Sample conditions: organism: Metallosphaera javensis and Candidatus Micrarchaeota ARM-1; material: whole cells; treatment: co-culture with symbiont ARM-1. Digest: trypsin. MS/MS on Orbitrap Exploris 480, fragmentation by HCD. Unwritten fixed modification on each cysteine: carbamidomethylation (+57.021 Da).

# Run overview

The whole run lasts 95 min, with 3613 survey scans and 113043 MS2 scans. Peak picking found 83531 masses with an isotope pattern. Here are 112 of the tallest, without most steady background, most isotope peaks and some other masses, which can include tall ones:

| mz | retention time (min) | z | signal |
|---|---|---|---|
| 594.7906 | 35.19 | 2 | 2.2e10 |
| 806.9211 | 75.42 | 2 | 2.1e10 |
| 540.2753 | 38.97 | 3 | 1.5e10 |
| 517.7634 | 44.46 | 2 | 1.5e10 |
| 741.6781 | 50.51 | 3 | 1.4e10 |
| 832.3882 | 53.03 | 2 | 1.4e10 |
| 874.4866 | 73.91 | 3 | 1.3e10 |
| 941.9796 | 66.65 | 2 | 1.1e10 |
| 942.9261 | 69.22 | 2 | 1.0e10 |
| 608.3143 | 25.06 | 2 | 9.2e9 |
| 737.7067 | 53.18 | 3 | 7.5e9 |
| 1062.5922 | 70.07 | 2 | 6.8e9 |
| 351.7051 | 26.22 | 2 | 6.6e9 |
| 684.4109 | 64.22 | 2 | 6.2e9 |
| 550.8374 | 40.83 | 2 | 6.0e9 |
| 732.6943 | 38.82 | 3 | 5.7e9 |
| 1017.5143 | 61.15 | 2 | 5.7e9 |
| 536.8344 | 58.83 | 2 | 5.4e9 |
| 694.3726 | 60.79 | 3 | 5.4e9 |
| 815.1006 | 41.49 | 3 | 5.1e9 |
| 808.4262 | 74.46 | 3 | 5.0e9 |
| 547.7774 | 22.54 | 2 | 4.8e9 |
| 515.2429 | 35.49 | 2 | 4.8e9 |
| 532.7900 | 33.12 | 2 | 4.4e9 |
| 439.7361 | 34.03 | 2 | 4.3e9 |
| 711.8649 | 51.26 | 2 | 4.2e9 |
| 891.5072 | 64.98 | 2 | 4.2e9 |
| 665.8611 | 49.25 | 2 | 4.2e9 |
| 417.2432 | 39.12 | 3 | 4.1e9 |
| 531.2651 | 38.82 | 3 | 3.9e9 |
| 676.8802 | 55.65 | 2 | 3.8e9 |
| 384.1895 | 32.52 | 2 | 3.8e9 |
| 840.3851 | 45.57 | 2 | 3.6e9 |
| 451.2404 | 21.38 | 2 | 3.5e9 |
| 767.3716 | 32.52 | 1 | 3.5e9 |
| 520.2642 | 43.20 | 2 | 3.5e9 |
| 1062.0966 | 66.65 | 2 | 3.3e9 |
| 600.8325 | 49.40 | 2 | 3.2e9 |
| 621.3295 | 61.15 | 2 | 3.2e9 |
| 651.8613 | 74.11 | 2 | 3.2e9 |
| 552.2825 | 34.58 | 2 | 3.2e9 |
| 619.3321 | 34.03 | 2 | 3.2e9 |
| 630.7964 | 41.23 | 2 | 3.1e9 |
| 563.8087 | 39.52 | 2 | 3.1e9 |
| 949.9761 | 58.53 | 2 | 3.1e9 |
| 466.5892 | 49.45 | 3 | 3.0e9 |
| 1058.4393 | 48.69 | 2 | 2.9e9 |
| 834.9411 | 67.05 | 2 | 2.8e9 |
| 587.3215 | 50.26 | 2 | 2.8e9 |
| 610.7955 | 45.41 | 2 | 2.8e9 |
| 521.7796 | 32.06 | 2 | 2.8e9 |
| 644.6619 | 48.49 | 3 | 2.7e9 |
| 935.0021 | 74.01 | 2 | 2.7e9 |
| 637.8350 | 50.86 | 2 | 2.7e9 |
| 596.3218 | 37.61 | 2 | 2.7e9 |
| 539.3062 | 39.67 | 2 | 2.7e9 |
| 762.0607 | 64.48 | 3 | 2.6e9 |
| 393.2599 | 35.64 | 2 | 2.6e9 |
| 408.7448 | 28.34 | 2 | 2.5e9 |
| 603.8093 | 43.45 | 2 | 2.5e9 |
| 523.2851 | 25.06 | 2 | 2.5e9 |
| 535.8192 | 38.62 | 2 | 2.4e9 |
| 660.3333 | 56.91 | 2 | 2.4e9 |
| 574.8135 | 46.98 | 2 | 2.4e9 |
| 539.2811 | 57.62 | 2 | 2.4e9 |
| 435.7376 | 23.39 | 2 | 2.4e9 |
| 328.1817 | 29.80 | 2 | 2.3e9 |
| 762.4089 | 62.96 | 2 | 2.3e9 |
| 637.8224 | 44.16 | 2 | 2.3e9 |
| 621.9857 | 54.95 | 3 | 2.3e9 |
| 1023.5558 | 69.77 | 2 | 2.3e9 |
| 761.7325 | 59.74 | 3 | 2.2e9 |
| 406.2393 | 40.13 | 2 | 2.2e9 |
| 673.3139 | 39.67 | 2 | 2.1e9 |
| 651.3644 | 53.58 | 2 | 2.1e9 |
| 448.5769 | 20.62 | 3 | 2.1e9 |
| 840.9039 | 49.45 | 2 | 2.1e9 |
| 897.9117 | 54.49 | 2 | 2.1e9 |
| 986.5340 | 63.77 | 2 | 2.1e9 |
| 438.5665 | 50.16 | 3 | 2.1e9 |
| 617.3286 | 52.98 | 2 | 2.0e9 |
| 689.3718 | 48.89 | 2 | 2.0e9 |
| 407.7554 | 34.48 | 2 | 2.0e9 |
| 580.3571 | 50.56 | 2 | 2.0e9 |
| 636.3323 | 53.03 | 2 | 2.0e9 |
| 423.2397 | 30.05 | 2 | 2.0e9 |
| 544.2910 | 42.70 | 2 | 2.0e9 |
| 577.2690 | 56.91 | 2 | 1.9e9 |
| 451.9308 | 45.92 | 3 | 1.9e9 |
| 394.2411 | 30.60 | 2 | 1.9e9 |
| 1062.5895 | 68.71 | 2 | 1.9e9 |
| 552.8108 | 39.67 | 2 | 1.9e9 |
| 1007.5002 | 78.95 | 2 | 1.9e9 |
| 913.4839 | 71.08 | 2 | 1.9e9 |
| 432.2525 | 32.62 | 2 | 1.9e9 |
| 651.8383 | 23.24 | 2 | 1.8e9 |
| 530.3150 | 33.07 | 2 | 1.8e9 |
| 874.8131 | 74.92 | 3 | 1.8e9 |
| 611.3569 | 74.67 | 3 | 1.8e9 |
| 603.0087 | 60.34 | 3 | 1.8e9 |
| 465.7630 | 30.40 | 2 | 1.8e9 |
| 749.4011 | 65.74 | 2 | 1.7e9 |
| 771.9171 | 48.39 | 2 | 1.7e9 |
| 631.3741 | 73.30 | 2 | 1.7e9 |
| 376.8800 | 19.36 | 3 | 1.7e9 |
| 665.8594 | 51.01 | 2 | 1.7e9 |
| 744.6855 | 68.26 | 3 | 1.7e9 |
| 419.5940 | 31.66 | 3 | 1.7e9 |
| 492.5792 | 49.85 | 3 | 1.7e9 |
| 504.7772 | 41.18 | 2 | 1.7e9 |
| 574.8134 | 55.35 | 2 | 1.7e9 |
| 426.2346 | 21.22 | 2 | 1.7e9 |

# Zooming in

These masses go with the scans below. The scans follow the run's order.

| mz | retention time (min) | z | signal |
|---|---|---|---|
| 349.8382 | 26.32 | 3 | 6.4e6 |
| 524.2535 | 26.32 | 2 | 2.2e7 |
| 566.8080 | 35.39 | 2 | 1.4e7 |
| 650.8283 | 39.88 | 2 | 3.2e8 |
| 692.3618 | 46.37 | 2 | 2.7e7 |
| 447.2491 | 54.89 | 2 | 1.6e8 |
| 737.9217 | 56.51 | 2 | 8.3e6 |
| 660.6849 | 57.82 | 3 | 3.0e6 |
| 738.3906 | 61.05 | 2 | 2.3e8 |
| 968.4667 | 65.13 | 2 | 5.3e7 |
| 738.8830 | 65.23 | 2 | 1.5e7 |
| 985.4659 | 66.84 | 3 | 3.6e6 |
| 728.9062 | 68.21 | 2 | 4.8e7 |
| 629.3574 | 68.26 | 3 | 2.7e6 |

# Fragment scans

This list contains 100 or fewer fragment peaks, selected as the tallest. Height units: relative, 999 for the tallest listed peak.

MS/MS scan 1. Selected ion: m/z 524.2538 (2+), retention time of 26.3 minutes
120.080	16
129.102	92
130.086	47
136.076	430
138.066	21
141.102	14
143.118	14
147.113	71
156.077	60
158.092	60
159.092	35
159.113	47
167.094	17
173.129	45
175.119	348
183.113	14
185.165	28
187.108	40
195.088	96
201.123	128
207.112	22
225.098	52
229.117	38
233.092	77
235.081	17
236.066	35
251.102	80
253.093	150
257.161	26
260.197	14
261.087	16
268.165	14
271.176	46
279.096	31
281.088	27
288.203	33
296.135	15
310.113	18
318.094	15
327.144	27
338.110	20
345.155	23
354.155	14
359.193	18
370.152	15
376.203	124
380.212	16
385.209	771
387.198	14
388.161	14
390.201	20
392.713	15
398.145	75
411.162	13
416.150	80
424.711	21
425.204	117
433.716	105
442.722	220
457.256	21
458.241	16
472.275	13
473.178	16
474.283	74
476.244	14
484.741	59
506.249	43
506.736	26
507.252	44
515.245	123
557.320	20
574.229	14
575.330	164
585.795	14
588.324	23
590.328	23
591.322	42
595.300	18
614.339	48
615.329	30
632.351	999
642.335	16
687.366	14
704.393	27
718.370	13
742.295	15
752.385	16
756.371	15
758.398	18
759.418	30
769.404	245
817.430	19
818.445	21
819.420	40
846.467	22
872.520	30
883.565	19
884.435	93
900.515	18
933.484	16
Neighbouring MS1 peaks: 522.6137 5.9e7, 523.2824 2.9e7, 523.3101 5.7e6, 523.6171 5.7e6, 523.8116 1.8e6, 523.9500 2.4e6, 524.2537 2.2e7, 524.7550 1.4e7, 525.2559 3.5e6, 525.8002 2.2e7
Hits: {"YDHGTWLR": "99%"}
Fragment annotation: imm Y = 136.076, y1-NH3+ = 158.092, imm W = 159.092, int. HG-CO = 167.094, y1+ = 175.119, int. HG = 195.088, int. DH-CO = 225.098, a2+ = 251.102, int. DH = 253.093, b2-H2O+ = 261.087, y2-NH3+ = 271.176, b2+ = 279.096, y2+ = 288.203, int. HGT = 296.135, int. DHG = 310.113, int. GTW-H2O = 327.144, int. GTW = 345.155, y6-H2O++ = 376.203, y6++ = 385.209, a3+ = 388.161, b3-H2O+ = 398.145, int. DHGT = 411.162, y7-H2O++ = 433.716, y7++ = 442.722, y3-NH3+ = 457.256, int. GTWL = 458.241, b4+ = 473.178, y3+ = 474.283, parent-H2O++ = 515.245, y4-H2O+ = 557.320, b5+ = 574.229, y4+ = 575.330, y5-H2O+ = 614.339, y5-NH3+ = 615.329, y5+ = 632.351, b6-H2O+ = 742.295, y6-NH3+ = 752.385, y6+ = 769.404, y7+ = 884.435

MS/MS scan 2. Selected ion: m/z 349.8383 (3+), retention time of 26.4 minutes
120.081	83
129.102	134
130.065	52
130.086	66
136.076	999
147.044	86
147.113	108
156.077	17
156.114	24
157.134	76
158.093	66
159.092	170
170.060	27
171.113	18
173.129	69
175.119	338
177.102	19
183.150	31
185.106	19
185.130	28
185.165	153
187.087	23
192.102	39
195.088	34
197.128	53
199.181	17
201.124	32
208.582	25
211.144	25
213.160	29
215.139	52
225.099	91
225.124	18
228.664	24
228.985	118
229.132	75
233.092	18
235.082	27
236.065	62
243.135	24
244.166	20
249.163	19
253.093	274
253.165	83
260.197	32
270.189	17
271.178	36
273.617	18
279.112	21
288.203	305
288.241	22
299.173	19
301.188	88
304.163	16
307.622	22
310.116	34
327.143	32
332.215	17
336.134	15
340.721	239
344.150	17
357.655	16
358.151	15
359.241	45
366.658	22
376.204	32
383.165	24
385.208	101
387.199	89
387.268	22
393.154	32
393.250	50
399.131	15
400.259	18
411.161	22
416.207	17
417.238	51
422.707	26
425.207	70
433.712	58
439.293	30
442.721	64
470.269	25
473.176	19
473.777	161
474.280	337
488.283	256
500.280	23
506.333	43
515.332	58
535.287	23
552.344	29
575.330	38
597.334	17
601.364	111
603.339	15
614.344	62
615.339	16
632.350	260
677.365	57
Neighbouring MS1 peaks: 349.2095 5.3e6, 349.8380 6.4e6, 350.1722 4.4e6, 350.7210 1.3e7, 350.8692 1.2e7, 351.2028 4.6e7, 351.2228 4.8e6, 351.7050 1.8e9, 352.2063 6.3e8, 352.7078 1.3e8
Same neutral mass as scan 1, at another charge and at about the same time. Recurring here: that scan's b4+, y1+, y2+, y3+, y4+, y5+, y6++ and y7++.
Hits: {"YDHGTWLR": "99%"}
Fragment annotation: imm Y = 136.076, y1-NH3+ = 158.093, imm W = 159.092, y1+ = 175.119, int. HG = 195.088, b3++ = 208.582, int. DH-CO = 225.099, y3-NH3++ = 229.132, int. DH = 253.093, y2-NH3+ = 271.178, y2+ = 288.203, int. DHG = 310.116, y6-H2O++ = 376.204, y6++ = 385.208, int. DHGT = 411.161, y7-H2O++ = 433.712, y7++ = 442.721, b4+ = 473.176, y3+ = 474.280, y4+ = 575.330, y5-H2O+ = 614.344, y5+ = 632.350

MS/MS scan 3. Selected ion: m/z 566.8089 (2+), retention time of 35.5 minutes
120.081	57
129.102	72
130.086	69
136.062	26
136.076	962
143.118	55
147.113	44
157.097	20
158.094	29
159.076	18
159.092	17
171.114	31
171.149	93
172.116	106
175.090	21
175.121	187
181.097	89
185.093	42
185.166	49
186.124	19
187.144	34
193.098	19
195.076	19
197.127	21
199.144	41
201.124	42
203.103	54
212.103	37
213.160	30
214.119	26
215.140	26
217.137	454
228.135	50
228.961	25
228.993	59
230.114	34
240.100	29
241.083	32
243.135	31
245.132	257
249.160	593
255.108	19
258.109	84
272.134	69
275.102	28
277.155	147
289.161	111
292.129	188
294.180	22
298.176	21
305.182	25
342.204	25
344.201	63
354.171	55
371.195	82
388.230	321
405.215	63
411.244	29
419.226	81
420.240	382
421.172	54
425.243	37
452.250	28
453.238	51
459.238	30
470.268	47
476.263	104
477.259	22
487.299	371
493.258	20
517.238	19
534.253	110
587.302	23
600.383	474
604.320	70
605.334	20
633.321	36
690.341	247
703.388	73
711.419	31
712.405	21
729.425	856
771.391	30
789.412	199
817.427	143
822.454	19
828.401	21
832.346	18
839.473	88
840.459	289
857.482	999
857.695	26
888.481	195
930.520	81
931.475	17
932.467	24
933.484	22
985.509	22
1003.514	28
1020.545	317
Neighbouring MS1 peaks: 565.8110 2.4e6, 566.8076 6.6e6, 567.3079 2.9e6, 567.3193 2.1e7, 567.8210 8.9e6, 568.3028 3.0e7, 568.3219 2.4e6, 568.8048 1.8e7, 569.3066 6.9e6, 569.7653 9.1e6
Hits: {"MIVVGVDGGGTK": "90%"}
Fragment annotation: y1-H2O+ = 129.102, y1-NH3+ = 130.086, y1+ = 147.113, a2+ = 217.137, b2+ = 245.132, y3+ = 305.182, b3+ = 344.201, y5+ = 419.226, y6+ = 534.253, y7+ = 633.321, y8+ = 690.341, y9+ = 789.412, y10+ = 888.481

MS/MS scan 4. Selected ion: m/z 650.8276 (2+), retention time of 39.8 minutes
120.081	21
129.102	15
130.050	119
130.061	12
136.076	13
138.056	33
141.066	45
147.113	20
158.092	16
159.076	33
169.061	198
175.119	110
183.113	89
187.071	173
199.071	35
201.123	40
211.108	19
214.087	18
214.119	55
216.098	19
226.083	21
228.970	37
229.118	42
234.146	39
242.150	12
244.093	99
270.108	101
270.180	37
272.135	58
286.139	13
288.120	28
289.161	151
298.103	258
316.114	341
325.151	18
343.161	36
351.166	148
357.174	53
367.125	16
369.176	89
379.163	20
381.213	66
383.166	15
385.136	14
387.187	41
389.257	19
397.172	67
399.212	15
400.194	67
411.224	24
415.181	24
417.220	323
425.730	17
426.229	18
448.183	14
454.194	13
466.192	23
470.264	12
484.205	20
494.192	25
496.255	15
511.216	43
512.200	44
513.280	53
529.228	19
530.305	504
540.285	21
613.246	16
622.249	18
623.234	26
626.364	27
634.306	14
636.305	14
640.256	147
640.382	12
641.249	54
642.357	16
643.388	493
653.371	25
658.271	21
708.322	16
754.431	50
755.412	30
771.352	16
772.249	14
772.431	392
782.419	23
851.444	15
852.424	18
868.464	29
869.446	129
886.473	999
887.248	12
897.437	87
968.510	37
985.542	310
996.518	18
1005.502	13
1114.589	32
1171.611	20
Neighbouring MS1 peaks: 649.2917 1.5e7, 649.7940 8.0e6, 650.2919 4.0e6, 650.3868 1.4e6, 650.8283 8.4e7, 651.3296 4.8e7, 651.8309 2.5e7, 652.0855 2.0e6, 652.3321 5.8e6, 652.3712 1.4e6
Hits: {"EGEVNELLQNR": "99%"}
Fragment annotation: y1-NH3+ = 158.092, a2+ = 159.076, b2-H2O+ = 169.061, y1+ = 175.119, b2+ = 187.071, int. EV-CO = 201.123, int. EV-H2O = 211.108, int. VN = 214.119, int. NE-CO = 216.098, int. NE-H2O = 226.083, int. EV = 229.118, int. LQ = 242.150, int. NE = 244.093, y2-NH3+ = 272.135, int. GEV = 286.139, a3+ = 288.120, y2+ = 289.161, b3-H2O+ = 298.103, b3+ = 316.114, int. EVN-H2O = 325.151, int. EVN = 343.161, int. NEL = 357.174, a4+ = 387.187, b4-H2O+ = 397.172, y3-H2O+ = 399.212, y3-NH3+ = 400.194, b4+ = 415.181, y3+ = 417.220, int. NELL = 470.264, b5-H2O+ = 511.216, b5-NH3+ = 512.200, y4-NH3+ = 513.280, b5+ = 529.228, y4+ = 530.305, y5-NH3+ = 626.364, b6-H2O+ = 640.256, y5+ = 643.388, b6+ = 658.271, b7+ = 771.352, y6+ = 772.431, y7-H2O+ = 868.464, y7-NH3+ = 869.446, y7+ = 886.473, y8-NH3+ = 968.510, y8+ = 985.542, y9+ = 1114.589, y10+ = 1171.611

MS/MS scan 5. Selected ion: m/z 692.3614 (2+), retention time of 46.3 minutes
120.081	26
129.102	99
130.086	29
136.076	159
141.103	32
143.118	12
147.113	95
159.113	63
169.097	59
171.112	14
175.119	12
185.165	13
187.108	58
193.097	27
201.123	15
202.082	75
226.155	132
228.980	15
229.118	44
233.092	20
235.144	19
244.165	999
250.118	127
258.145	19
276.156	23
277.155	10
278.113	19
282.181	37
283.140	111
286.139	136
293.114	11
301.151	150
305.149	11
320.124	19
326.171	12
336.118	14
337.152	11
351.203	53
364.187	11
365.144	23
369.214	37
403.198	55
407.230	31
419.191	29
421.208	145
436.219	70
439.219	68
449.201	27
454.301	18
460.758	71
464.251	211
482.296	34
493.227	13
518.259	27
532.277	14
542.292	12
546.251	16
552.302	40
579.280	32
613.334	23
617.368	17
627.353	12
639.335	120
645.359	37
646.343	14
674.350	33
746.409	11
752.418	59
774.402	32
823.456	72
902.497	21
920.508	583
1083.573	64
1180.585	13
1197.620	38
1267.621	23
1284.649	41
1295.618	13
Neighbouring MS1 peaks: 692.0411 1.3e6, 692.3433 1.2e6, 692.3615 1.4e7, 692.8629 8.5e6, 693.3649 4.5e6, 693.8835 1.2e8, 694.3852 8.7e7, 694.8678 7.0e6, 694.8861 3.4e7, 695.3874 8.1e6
Hits: {"VSNYPAISLYEK": "99%"}
Fragment annotation: y1-H2O+ = 129.102, y1-NH3+ = 130.086, imm Y = 136.076, y1+ = 147.113, a2+ = 159.113, b2-H2O+ = 169.097, b2+ = 187.108, int. IS = 201.123, int. SN = 202.082, int. NY-CO = 250.118, y2-H2O+ = 258.145, y2+ = 276.156, int. LY = 277.155, int. NY = 278.113, int. PAI = 282.181, b3-H2O+ = 283.140, int. YE = 293.114, b3+ = 301.151, int. SLY = 364.187, int. SNY = 365.144, int. PAIS = 369.214, y3-H2O+ = 421.208, y3+ = 439.219, y8++ = 460.758, int. PAISL = 482.296, int. SLYE = 493.227, y9++ = 542.292, y4+ = 552.302, y5+ = 639.335, int. PAISLY = 645.359, y6+ = 752.418, y7+ = 823.456, y8-H2O+ = 902.497, y8+ = 920.508, y9+ = 1083.573, y10-NH3+ = 1180.585, y10+ = 1197.620, y11-NH3+ = 1267.621, y11+ = 1284.649

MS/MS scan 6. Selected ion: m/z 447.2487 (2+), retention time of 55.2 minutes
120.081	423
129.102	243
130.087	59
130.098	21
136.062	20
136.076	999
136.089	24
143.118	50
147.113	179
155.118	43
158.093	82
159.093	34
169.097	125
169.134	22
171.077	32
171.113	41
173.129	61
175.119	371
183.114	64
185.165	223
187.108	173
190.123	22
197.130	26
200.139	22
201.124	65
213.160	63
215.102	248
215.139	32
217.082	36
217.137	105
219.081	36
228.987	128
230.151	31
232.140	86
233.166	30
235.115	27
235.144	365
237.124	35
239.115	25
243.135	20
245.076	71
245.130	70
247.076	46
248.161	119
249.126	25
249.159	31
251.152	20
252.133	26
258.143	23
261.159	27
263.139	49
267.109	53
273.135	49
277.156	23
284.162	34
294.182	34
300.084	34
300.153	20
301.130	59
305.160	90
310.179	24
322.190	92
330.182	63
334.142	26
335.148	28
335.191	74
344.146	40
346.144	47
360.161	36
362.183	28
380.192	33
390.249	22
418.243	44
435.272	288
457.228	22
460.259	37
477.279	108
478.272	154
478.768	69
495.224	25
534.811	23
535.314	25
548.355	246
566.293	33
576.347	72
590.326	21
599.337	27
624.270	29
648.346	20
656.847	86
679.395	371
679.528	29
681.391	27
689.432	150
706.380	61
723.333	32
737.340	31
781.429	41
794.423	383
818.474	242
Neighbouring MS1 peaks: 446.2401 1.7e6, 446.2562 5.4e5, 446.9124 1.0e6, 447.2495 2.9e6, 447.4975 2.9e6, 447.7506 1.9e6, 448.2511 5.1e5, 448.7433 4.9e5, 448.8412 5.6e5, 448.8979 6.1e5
Hits: {"VDMIIFR": "99%"}
Fragment annotation: imm F = 120.081, y1-NH3+ = 158.093, y1+ = 175.119, a2+ = 187.108, b2+ = 215.102, y2-NH3+ = 305.160, y2+ = 322.190, b3+ = 346.144, int. DMI = 360.161, y3-NH3+ = 418.243, y3+ = 435.272, y4+ = 548.355, y5+ = 679.395, y6+ = 794.423

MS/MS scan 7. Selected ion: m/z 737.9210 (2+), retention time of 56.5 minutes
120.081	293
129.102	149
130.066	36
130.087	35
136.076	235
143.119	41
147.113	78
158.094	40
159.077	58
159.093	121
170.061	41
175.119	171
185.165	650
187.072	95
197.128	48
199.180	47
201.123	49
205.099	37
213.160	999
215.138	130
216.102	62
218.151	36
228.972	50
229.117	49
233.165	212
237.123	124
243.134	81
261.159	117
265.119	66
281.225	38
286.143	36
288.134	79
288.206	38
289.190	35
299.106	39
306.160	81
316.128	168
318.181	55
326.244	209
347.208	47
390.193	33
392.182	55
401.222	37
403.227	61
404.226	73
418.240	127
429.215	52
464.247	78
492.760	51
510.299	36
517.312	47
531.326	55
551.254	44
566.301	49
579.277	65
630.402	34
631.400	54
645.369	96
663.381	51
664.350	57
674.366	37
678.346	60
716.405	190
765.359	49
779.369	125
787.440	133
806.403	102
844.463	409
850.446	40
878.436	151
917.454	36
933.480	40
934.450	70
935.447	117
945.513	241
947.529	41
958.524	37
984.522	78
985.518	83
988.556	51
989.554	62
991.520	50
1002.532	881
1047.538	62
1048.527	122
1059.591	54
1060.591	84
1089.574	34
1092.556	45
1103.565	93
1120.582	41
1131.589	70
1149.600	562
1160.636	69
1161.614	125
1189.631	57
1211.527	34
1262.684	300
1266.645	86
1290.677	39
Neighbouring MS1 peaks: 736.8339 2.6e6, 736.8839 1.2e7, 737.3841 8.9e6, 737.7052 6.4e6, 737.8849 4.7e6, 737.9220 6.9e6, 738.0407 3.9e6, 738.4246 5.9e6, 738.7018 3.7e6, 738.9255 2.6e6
Hits: {"IVLFGTGAANIATAR": "99%"}
Fragment annotation: imm F = 120.081, y1-NH3+ = 158.094, int. GT = 159.077, y1+ = 175.119, a2+ = 185.165, int. FG = 205.099, b2+ = 213.160, int. LF-CO = 233.165, int. LF = 261.159, int. LFG = 318.181, b3+ = 326.244, y4+ = 418.240, y11-H2O++ = 492.760, y5+ = 531.326, y12-H2O++ = 566.301, y6+ = 645.369, y7+ = 716.405, y8+ = 787.440, y9+ = 844.463, y10+ = 945.513, y11-H2O+ = 984.522, y11-H2O+ isotope = 985.518, y11+ = 1002.532, y12-H2O+ = 1131.589, y12+ = 1149.600, y13+ = 1262.684
Probable co-eluting peptide: LGEHNIDVLEGNEQFINAAK (3+, m/z 737.71): y1+ = 147.113, y2+ = 218.151, y3+ = 289.190, y4+ = 403.227, b5+ = 551.254, y6+ = 663.381, b7+ = 779.369, b8+ = 878.436, b9+ = 991.520

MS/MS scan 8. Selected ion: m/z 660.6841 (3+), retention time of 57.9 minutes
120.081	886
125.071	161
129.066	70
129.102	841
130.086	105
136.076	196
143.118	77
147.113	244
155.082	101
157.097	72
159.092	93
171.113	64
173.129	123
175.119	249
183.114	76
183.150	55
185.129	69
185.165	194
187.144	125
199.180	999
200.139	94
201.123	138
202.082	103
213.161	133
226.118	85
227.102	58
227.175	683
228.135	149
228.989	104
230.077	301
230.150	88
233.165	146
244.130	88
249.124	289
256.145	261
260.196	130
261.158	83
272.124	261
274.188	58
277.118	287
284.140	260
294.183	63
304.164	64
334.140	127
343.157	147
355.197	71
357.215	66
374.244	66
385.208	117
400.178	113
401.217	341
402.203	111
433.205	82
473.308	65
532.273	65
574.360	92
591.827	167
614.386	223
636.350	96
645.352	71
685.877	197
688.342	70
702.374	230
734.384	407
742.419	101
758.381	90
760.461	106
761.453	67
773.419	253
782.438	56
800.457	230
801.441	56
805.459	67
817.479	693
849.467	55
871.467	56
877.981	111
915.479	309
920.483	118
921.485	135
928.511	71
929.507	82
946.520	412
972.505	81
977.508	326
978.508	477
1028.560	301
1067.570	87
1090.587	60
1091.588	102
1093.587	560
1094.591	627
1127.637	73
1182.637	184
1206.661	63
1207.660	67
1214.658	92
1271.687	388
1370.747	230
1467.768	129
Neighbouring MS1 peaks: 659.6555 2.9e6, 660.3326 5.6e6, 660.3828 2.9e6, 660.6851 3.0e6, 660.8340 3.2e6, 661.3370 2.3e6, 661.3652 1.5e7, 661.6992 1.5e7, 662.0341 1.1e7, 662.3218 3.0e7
Hits: {"TKPWPGMPLTINKDPER": "90%"}
Fragment annotation: imm W = 159.092, y1+ = 175.119, b2+ = 230.150, y2+ = 304.164, y3+ = 401.217, y10++ = 591.827, y13++ = 734.384, y6+ = 758.381, y7+ = 871.467, y8+ = 972.505, y9-H2O+ = 1067.570, b10-H2O+ = 1091.588, y10+ = 1182.637, y13+ = 1467.768

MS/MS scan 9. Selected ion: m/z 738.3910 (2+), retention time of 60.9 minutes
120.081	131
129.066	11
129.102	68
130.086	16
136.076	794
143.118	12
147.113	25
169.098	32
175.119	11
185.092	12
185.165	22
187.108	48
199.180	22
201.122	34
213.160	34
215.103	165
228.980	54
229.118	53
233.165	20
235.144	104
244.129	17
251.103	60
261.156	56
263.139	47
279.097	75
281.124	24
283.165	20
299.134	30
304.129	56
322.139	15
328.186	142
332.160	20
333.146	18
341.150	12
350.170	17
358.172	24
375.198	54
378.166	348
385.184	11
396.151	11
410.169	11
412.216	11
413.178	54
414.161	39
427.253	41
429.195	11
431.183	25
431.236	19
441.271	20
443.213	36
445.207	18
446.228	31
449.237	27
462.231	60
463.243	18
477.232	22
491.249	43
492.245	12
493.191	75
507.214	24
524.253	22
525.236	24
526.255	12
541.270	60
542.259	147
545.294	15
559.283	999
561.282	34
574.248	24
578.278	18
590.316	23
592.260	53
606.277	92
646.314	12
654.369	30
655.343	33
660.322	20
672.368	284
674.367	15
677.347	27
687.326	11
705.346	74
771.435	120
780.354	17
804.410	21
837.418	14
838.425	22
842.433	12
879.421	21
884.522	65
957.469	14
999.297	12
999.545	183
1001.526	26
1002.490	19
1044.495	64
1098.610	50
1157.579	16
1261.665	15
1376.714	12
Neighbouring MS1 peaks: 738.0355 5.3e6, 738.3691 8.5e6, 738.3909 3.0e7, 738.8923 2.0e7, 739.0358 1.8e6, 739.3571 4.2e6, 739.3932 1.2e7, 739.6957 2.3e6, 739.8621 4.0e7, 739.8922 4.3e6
Hits: {"VDYVDLVIPSNNK": "99%"}
Fragment annotation: y1-H2O+ = 129.102, y1-NH3+ = 130.086, imm Y = 136.076, y1+ = 147.113, int. PS = 185.092, int. LV-CO = 185.165, a2+ = 187.108, int. DL-CO = 201.122, int. LV = 213.160, b2+ = 215.103, int. DL = 229.118, int. YV-CO = 235.144, y2-NH3+ = 244.129, int. DY-CO = 251.103, y2+ = 261.156, int. YV = 263.139, int. DY = 279.097, int. PSN-H2O = 281.124, int. PSN = 299.134, int. VDL = 328.186, a3+ = 350.170, y3-NH3+ = 358.172, y3+ = 375.198, b3+ = 378.166, int. IPSN = 412.216, int. PSNN = 413.178, int. VDLV = 427.253, int. DLVI = 441.271, y4-NH3+ = 445.207, a4+ = 449.237, y4+ = 462.231, b4+ = 477.232, int. YVDL = 491.249, int. DYVD = 493.191, y5-H2O+ = 541.270, y5-NH3+ = 542.259, y5+ = 559.283, b5-H2O+ = 574.248, b5+ = 592.260, y6-NH3+ = 655.343, y6+ = 672.368, a6+ = 677.347, b6+ = 705.346, y7+ = 771.435, b7+ = 804.410, y8+ = 884.522, y9+ = 999.545, y10+ = 1098.610, y12+ = 1376.714

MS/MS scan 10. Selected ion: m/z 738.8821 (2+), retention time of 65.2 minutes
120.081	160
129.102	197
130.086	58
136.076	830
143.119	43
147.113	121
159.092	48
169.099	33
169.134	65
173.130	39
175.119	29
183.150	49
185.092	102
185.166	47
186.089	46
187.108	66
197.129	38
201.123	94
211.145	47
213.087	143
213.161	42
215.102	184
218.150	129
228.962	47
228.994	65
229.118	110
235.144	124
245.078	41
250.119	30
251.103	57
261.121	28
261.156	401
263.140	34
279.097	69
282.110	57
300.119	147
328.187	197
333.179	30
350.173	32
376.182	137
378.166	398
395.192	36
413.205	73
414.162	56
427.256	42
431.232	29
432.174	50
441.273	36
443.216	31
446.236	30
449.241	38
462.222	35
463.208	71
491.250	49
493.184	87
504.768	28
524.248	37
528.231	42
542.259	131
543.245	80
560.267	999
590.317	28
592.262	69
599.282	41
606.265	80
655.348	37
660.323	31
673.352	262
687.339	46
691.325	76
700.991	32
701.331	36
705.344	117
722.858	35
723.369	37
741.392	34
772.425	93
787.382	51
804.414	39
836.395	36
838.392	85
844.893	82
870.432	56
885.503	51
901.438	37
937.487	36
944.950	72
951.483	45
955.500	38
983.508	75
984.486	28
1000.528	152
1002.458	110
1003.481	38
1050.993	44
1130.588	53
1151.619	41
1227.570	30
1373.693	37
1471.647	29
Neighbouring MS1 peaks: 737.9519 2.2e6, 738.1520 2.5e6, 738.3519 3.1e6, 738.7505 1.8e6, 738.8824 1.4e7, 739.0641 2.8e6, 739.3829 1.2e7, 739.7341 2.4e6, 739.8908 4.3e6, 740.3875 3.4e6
Compared with scan 9, this peptide measures about 0.98 Da heavier. Shared peaks include scan 9's b2+, b3+, b5+, b6+, b7+, y1+ and y2+. Shifted by that mass: scan 9's y3+ to 376.182, y5+ to 560.267, y6+ to 673.352, y7+ to 772.425, y8+ to 885.503.
Hits: {"VDYVDLVIPSN[Deamidated]NK": "95%", "VDYVDLVIPSNN[Deamidated]K": "5%"}
The fragments leave the site open.
Fragment annotation under the best match: y1-H2O+ = 129.102, y1-NH3+ = 130.086, imm Y = 136.076, y1+ = 147.113, int. IP-CO = 183.150, int. PS = 185.092, int. LV-CO = 185.166, a2+ = 187.108, int. DL-CO = 201.123, int. IP = 211.145, int. LV = 213.161, b2+ = 215.102, int. DL = 229.118, int. YV-CO = 235.144, int. DY-CO = 251.103, y2+ = 261.156, int. YV = 263.140, int. DY = 279.097, int. PSN[Deamidated]-H2O = 282.110, int. PSN[Deamidated] = 300.119, int. VDL = 328.187, a3+ = 350.173, y3+ = 376.182, b3+ = 378.166, int. IPSN[Deamidated] = 413.205, int. PSN[Deamidated]N = 414.162, int. VDLV = 427.256, int. DLVI = 441.273, int. YVDL = 491.250, y5-H2O+ = 542.259, y5-NH3+ = 543.245, y5+ = 560.267, b5+ = 592.262, y6+ = 673.352, b6-H2O+ = 687.339, b6+ = 705.344, y7+ = 772.425, b7+ = 804.414, y8+ = 885.503, y9-NH3+ = 983.508, y9+ = 1000.528

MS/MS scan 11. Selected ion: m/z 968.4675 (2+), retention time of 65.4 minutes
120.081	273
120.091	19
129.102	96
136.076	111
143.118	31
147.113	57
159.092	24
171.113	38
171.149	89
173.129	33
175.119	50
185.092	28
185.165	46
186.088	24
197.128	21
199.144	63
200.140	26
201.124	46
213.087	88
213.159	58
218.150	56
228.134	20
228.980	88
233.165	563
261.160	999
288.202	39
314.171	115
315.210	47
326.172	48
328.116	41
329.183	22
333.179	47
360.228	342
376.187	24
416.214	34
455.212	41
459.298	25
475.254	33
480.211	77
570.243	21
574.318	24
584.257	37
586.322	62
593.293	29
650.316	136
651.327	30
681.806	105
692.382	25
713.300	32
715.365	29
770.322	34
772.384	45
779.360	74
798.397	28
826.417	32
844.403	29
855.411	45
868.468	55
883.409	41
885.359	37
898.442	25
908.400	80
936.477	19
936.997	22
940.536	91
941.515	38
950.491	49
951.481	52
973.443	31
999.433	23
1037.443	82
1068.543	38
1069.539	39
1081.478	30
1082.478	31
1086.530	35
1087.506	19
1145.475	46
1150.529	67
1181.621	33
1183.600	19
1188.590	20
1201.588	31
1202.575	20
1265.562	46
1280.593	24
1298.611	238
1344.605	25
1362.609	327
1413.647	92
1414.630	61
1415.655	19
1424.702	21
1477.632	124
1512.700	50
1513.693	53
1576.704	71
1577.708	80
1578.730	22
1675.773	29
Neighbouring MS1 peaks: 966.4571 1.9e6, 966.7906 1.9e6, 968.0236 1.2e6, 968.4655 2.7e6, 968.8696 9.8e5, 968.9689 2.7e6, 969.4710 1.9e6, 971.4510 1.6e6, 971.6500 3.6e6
Hits: {"FLVVDPDLEEEGIM[Oxidation]DAK": "99%"}
Fragment annotation: imm F = 120.081, y1-H2O+ = 129.102, int. GI-CO = 143.118, y1+ = 147.113, int. GI = 171.113, int. VV-CO = 171.149, int. DP-CO = 185.092, int. LV-CO = 185.165, int. VV = 199.144, y2-H2O+ = 200.140, y2-NH3+ = 201.124, int. DP = 213.087, int. LV = 213.159, y2+ = 218.150, a2+ = 233.165, b2+ = 261.160, int. VVD = 314.171, int. PDL = 326.172, int. DPD = 328.116, y3+ = 333.179, b3+ = 360.228, y4-CH4SO+ = 416.214, int. PDLE = 455.212, b4+ = 459.298, y4+ = 480.211, b5+ = 574.318, int. PDLEE = 584.257, y6-CH4SO+ = 586.322, y5+ = 593.293, y6+ = 650.316, y12++ = 681.806, int. PDLEEE = 713.300, y7-CH4SO+ = 715.365, y7+ = 779.360, y8-CH4SO+ = 844.403, y8+ = 908.400, y9-CH4SO+ = 973.443, y9+ = 1037.443, y10-CH4SO+ = 1086.530, y10+ = 1150.529, y11+ = 1265.562, y12-CH4SO+ = 1298.611, y12-H2O+ = 1344.605, y12+ = 1362.609, y13+ = 1477.632, y14-CH4SO+ = 1512.700, y14-CH4SO+ isotope = 1513.693, y14+ = 1576.704, y14+ isotope = 1577.708, y15+ = 1675.773

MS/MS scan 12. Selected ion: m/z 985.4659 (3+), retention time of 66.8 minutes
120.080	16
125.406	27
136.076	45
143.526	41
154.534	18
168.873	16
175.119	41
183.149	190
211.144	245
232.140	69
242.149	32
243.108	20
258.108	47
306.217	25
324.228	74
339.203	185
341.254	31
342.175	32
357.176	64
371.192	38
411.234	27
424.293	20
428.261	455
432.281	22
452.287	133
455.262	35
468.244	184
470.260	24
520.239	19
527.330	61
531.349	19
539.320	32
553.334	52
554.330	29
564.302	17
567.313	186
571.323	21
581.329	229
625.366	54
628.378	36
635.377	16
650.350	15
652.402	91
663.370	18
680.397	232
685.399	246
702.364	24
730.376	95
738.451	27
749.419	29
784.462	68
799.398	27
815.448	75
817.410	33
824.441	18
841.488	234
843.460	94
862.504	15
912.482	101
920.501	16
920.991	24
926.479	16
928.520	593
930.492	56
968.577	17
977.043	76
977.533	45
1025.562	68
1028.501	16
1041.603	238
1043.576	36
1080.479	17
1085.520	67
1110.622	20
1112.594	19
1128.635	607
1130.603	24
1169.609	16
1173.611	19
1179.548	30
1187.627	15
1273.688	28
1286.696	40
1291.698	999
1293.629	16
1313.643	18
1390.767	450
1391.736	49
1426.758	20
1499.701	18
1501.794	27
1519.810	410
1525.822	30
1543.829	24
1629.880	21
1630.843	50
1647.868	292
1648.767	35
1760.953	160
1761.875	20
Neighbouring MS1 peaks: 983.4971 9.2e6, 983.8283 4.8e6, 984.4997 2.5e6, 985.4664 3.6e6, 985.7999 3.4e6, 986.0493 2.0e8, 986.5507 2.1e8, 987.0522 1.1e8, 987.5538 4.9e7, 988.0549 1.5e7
Hits: {"DSLRQEM[Oxidation]GFVLYGEDIGEDVNPVEAR": "90%"}
Fragment annotation: imm F = 120.080, imm Y = 136.076, y1+ = 175.119, y5+ = 571.323, y9+ = 1028.501, b9+ = 1080.479, y10+ = 1085.520, b10+ = 1179.548, y12+ = 1313.643, y14+ = 1499.701
Probable co-eluting peptide: LPIQEVYSISGVGTVPVGR (2+, m/z 986.05): b2+ = 211.144, y2+ = 232.140, b3+ = 324.228, y4+ = 428.261, b4+ = 452.287, y5+ = 527.330, b5+ = 581.329, y6+ = 628.378, b6+ = 680.397, y7+ = 685.399, y9+ = 841.488, b7+ = 843.460, y10+ = 928.520, b8+ = 930.492, y11+ = 1041.603, b9+ = 1043.576, y12+ = 1128.635, b10+ = 1130.603, b11+ = 1187.627, b12+ = 1286.696, y13+ = 1291.698, y14+ = 1390.767, y15+ = 1519.810, b15+ = 1543.829, y16+ = 1647.868, y17+ = 1760.953

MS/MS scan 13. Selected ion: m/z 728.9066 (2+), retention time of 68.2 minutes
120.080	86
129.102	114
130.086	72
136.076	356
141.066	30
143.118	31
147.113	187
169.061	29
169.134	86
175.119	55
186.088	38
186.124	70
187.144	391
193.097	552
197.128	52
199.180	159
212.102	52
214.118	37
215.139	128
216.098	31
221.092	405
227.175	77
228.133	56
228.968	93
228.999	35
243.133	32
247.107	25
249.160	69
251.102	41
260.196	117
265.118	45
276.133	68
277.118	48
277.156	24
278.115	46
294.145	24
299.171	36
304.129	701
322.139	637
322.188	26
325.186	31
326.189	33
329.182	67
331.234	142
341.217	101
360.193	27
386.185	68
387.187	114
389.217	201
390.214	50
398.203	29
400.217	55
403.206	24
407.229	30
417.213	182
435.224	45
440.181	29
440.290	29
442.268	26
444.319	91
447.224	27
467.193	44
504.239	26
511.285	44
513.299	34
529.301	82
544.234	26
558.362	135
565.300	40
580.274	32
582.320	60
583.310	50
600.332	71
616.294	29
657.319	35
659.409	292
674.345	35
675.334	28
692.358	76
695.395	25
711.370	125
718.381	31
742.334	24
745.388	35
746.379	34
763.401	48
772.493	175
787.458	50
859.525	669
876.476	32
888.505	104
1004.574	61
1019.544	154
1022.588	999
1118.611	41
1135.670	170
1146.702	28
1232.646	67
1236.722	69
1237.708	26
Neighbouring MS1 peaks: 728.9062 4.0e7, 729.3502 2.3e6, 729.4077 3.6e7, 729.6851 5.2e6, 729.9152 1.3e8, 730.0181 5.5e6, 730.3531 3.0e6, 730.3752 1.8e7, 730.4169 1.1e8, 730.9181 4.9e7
Hits: {"GYTIYSLTNLALK": "99%"}
Fragment annotation: y1-H2O+ = 129.102, y1-NH3+ = 130.086, imm Y = 136.076, y1+ = 147.113, int. TI-CO = 187.144, a2+ = 193.097, int. TI-H2O = 197.128, int. TI = 215.139, int. TN = 216.098, b2+ = 221.092, int. NL = 228.133, int. YT-H2O = 247.107, int. IY-CO = 249.160, int. YS = 251.102, y2+ = 260.196, int. YT = 265.118, int. IY = 277.156, a3+ = 294.145, int. NLA = 299.171, b3-H2O+ = 304.129, b3+ = 322.139, int. LTN = 329.182, y3+ = 331.234, int. TNLA = 400.217, a4+ = 407.229, b4-H2O+ = 417.213, b4+ = 435.224, int. LTNL = 442.268, y4+ = 444.319, y5+ = 558.362, b5-H2O+ = 580.274, y6+ = 659.409, y7+ = 772.493, y8+ = 859.525, y9-H2O+ = 1004.574, y9+ = 1022.588, y10+ = 1135.670, y11+ = 1236.722

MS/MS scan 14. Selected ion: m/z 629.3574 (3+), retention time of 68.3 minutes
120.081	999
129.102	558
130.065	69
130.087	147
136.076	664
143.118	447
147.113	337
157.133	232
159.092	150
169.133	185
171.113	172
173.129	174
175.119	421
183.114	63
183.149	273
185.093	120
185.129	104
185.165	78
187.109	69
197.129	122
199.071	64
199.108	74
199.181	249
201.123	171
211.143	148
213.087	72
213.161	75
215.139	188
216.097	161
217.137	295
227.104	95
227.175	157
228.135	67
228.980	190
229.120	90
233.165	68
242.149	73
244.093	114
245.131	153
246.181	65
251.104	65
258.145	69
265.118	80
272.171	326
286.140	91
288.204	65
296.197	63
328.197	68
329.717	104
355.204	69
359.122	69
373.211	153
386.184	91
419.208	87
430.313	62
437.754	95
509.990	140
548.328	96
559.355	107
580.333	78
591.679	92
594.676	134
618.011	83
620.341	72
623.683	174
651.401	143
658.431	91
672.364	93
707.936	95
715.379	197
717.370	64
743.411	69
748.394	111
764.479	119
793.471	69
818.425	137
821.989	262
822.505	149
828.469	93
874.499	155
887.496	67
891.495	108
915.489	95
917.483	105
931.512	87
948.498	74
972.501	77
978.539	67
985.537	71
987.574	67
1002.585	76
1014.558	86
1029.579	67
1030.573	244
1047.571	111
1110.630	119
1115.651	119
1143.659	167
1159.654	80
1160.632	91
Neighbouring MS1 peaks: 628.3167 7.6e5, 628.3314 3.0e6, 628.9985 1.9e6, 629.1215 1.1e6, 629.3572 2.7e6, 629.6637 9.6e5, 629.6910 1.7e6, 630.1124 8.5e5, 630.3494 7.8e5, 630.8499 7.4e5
Hits: {"NEDLLK[Methyl]TALSEVEK[Methyl]LR": "85%"}
Fragment annotation: y1+ = 175.119, a2+ = 216.097, b2+ = 244.093, y2+ = 288.204, y5++ = 329.717, b6-H2O++ = 355.204, b3+ = 359.122, y3+ = 430.313, y7++ = 437.754, y13+++ = 509.990, y14+++ = 548.328, y4+ = 559.355, y10++ = 580.333, parent-NH3+++ = 623.683, y11++ = 651.401, y5+ = 658.431, y12++ = 707.936, y13++ = 764.479, y14++ = 821.989, y7+ = 874.499, y8+ = 987.574, y10+ = 1159.654

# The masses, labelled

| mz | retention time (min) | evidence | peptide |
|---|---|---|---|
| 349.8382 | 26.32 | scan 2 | YDHGTWLR |
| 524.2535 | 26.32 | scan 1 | YDHGTWLR |
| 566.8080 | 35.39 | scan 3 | MIVVGVDGGGTK |
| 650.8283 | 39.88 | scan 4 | EGEVNELLQNR |
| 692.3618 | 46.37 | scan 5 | VSNYPAISLYEK |
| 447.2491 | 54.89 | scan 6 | VDMIIFR |
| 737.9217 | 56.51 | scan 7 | IVLFGTGAANIATAR |
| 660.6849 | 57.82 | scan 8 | TKPWPGMPLTINKDPER |
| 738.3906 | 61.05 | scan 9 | VDYVDLVIPSNNK |
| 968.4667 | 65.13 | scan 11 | FLVVDPDLEEEGIM[Oxidation]DAK |
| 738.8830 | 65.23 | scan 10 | VDYVDLVIPSN[Deamidated]NK (site uncertain) |
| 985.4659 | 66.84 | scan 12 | DSLRQEM[Oxidation]GFVLYGEDIGEDVNPVEAR |
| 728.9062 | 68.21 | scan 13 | GYTIYSLTNLALK |
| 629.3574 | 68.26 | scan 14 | NEDLLK[Methyl]TALSEVEK[Methyl]LR |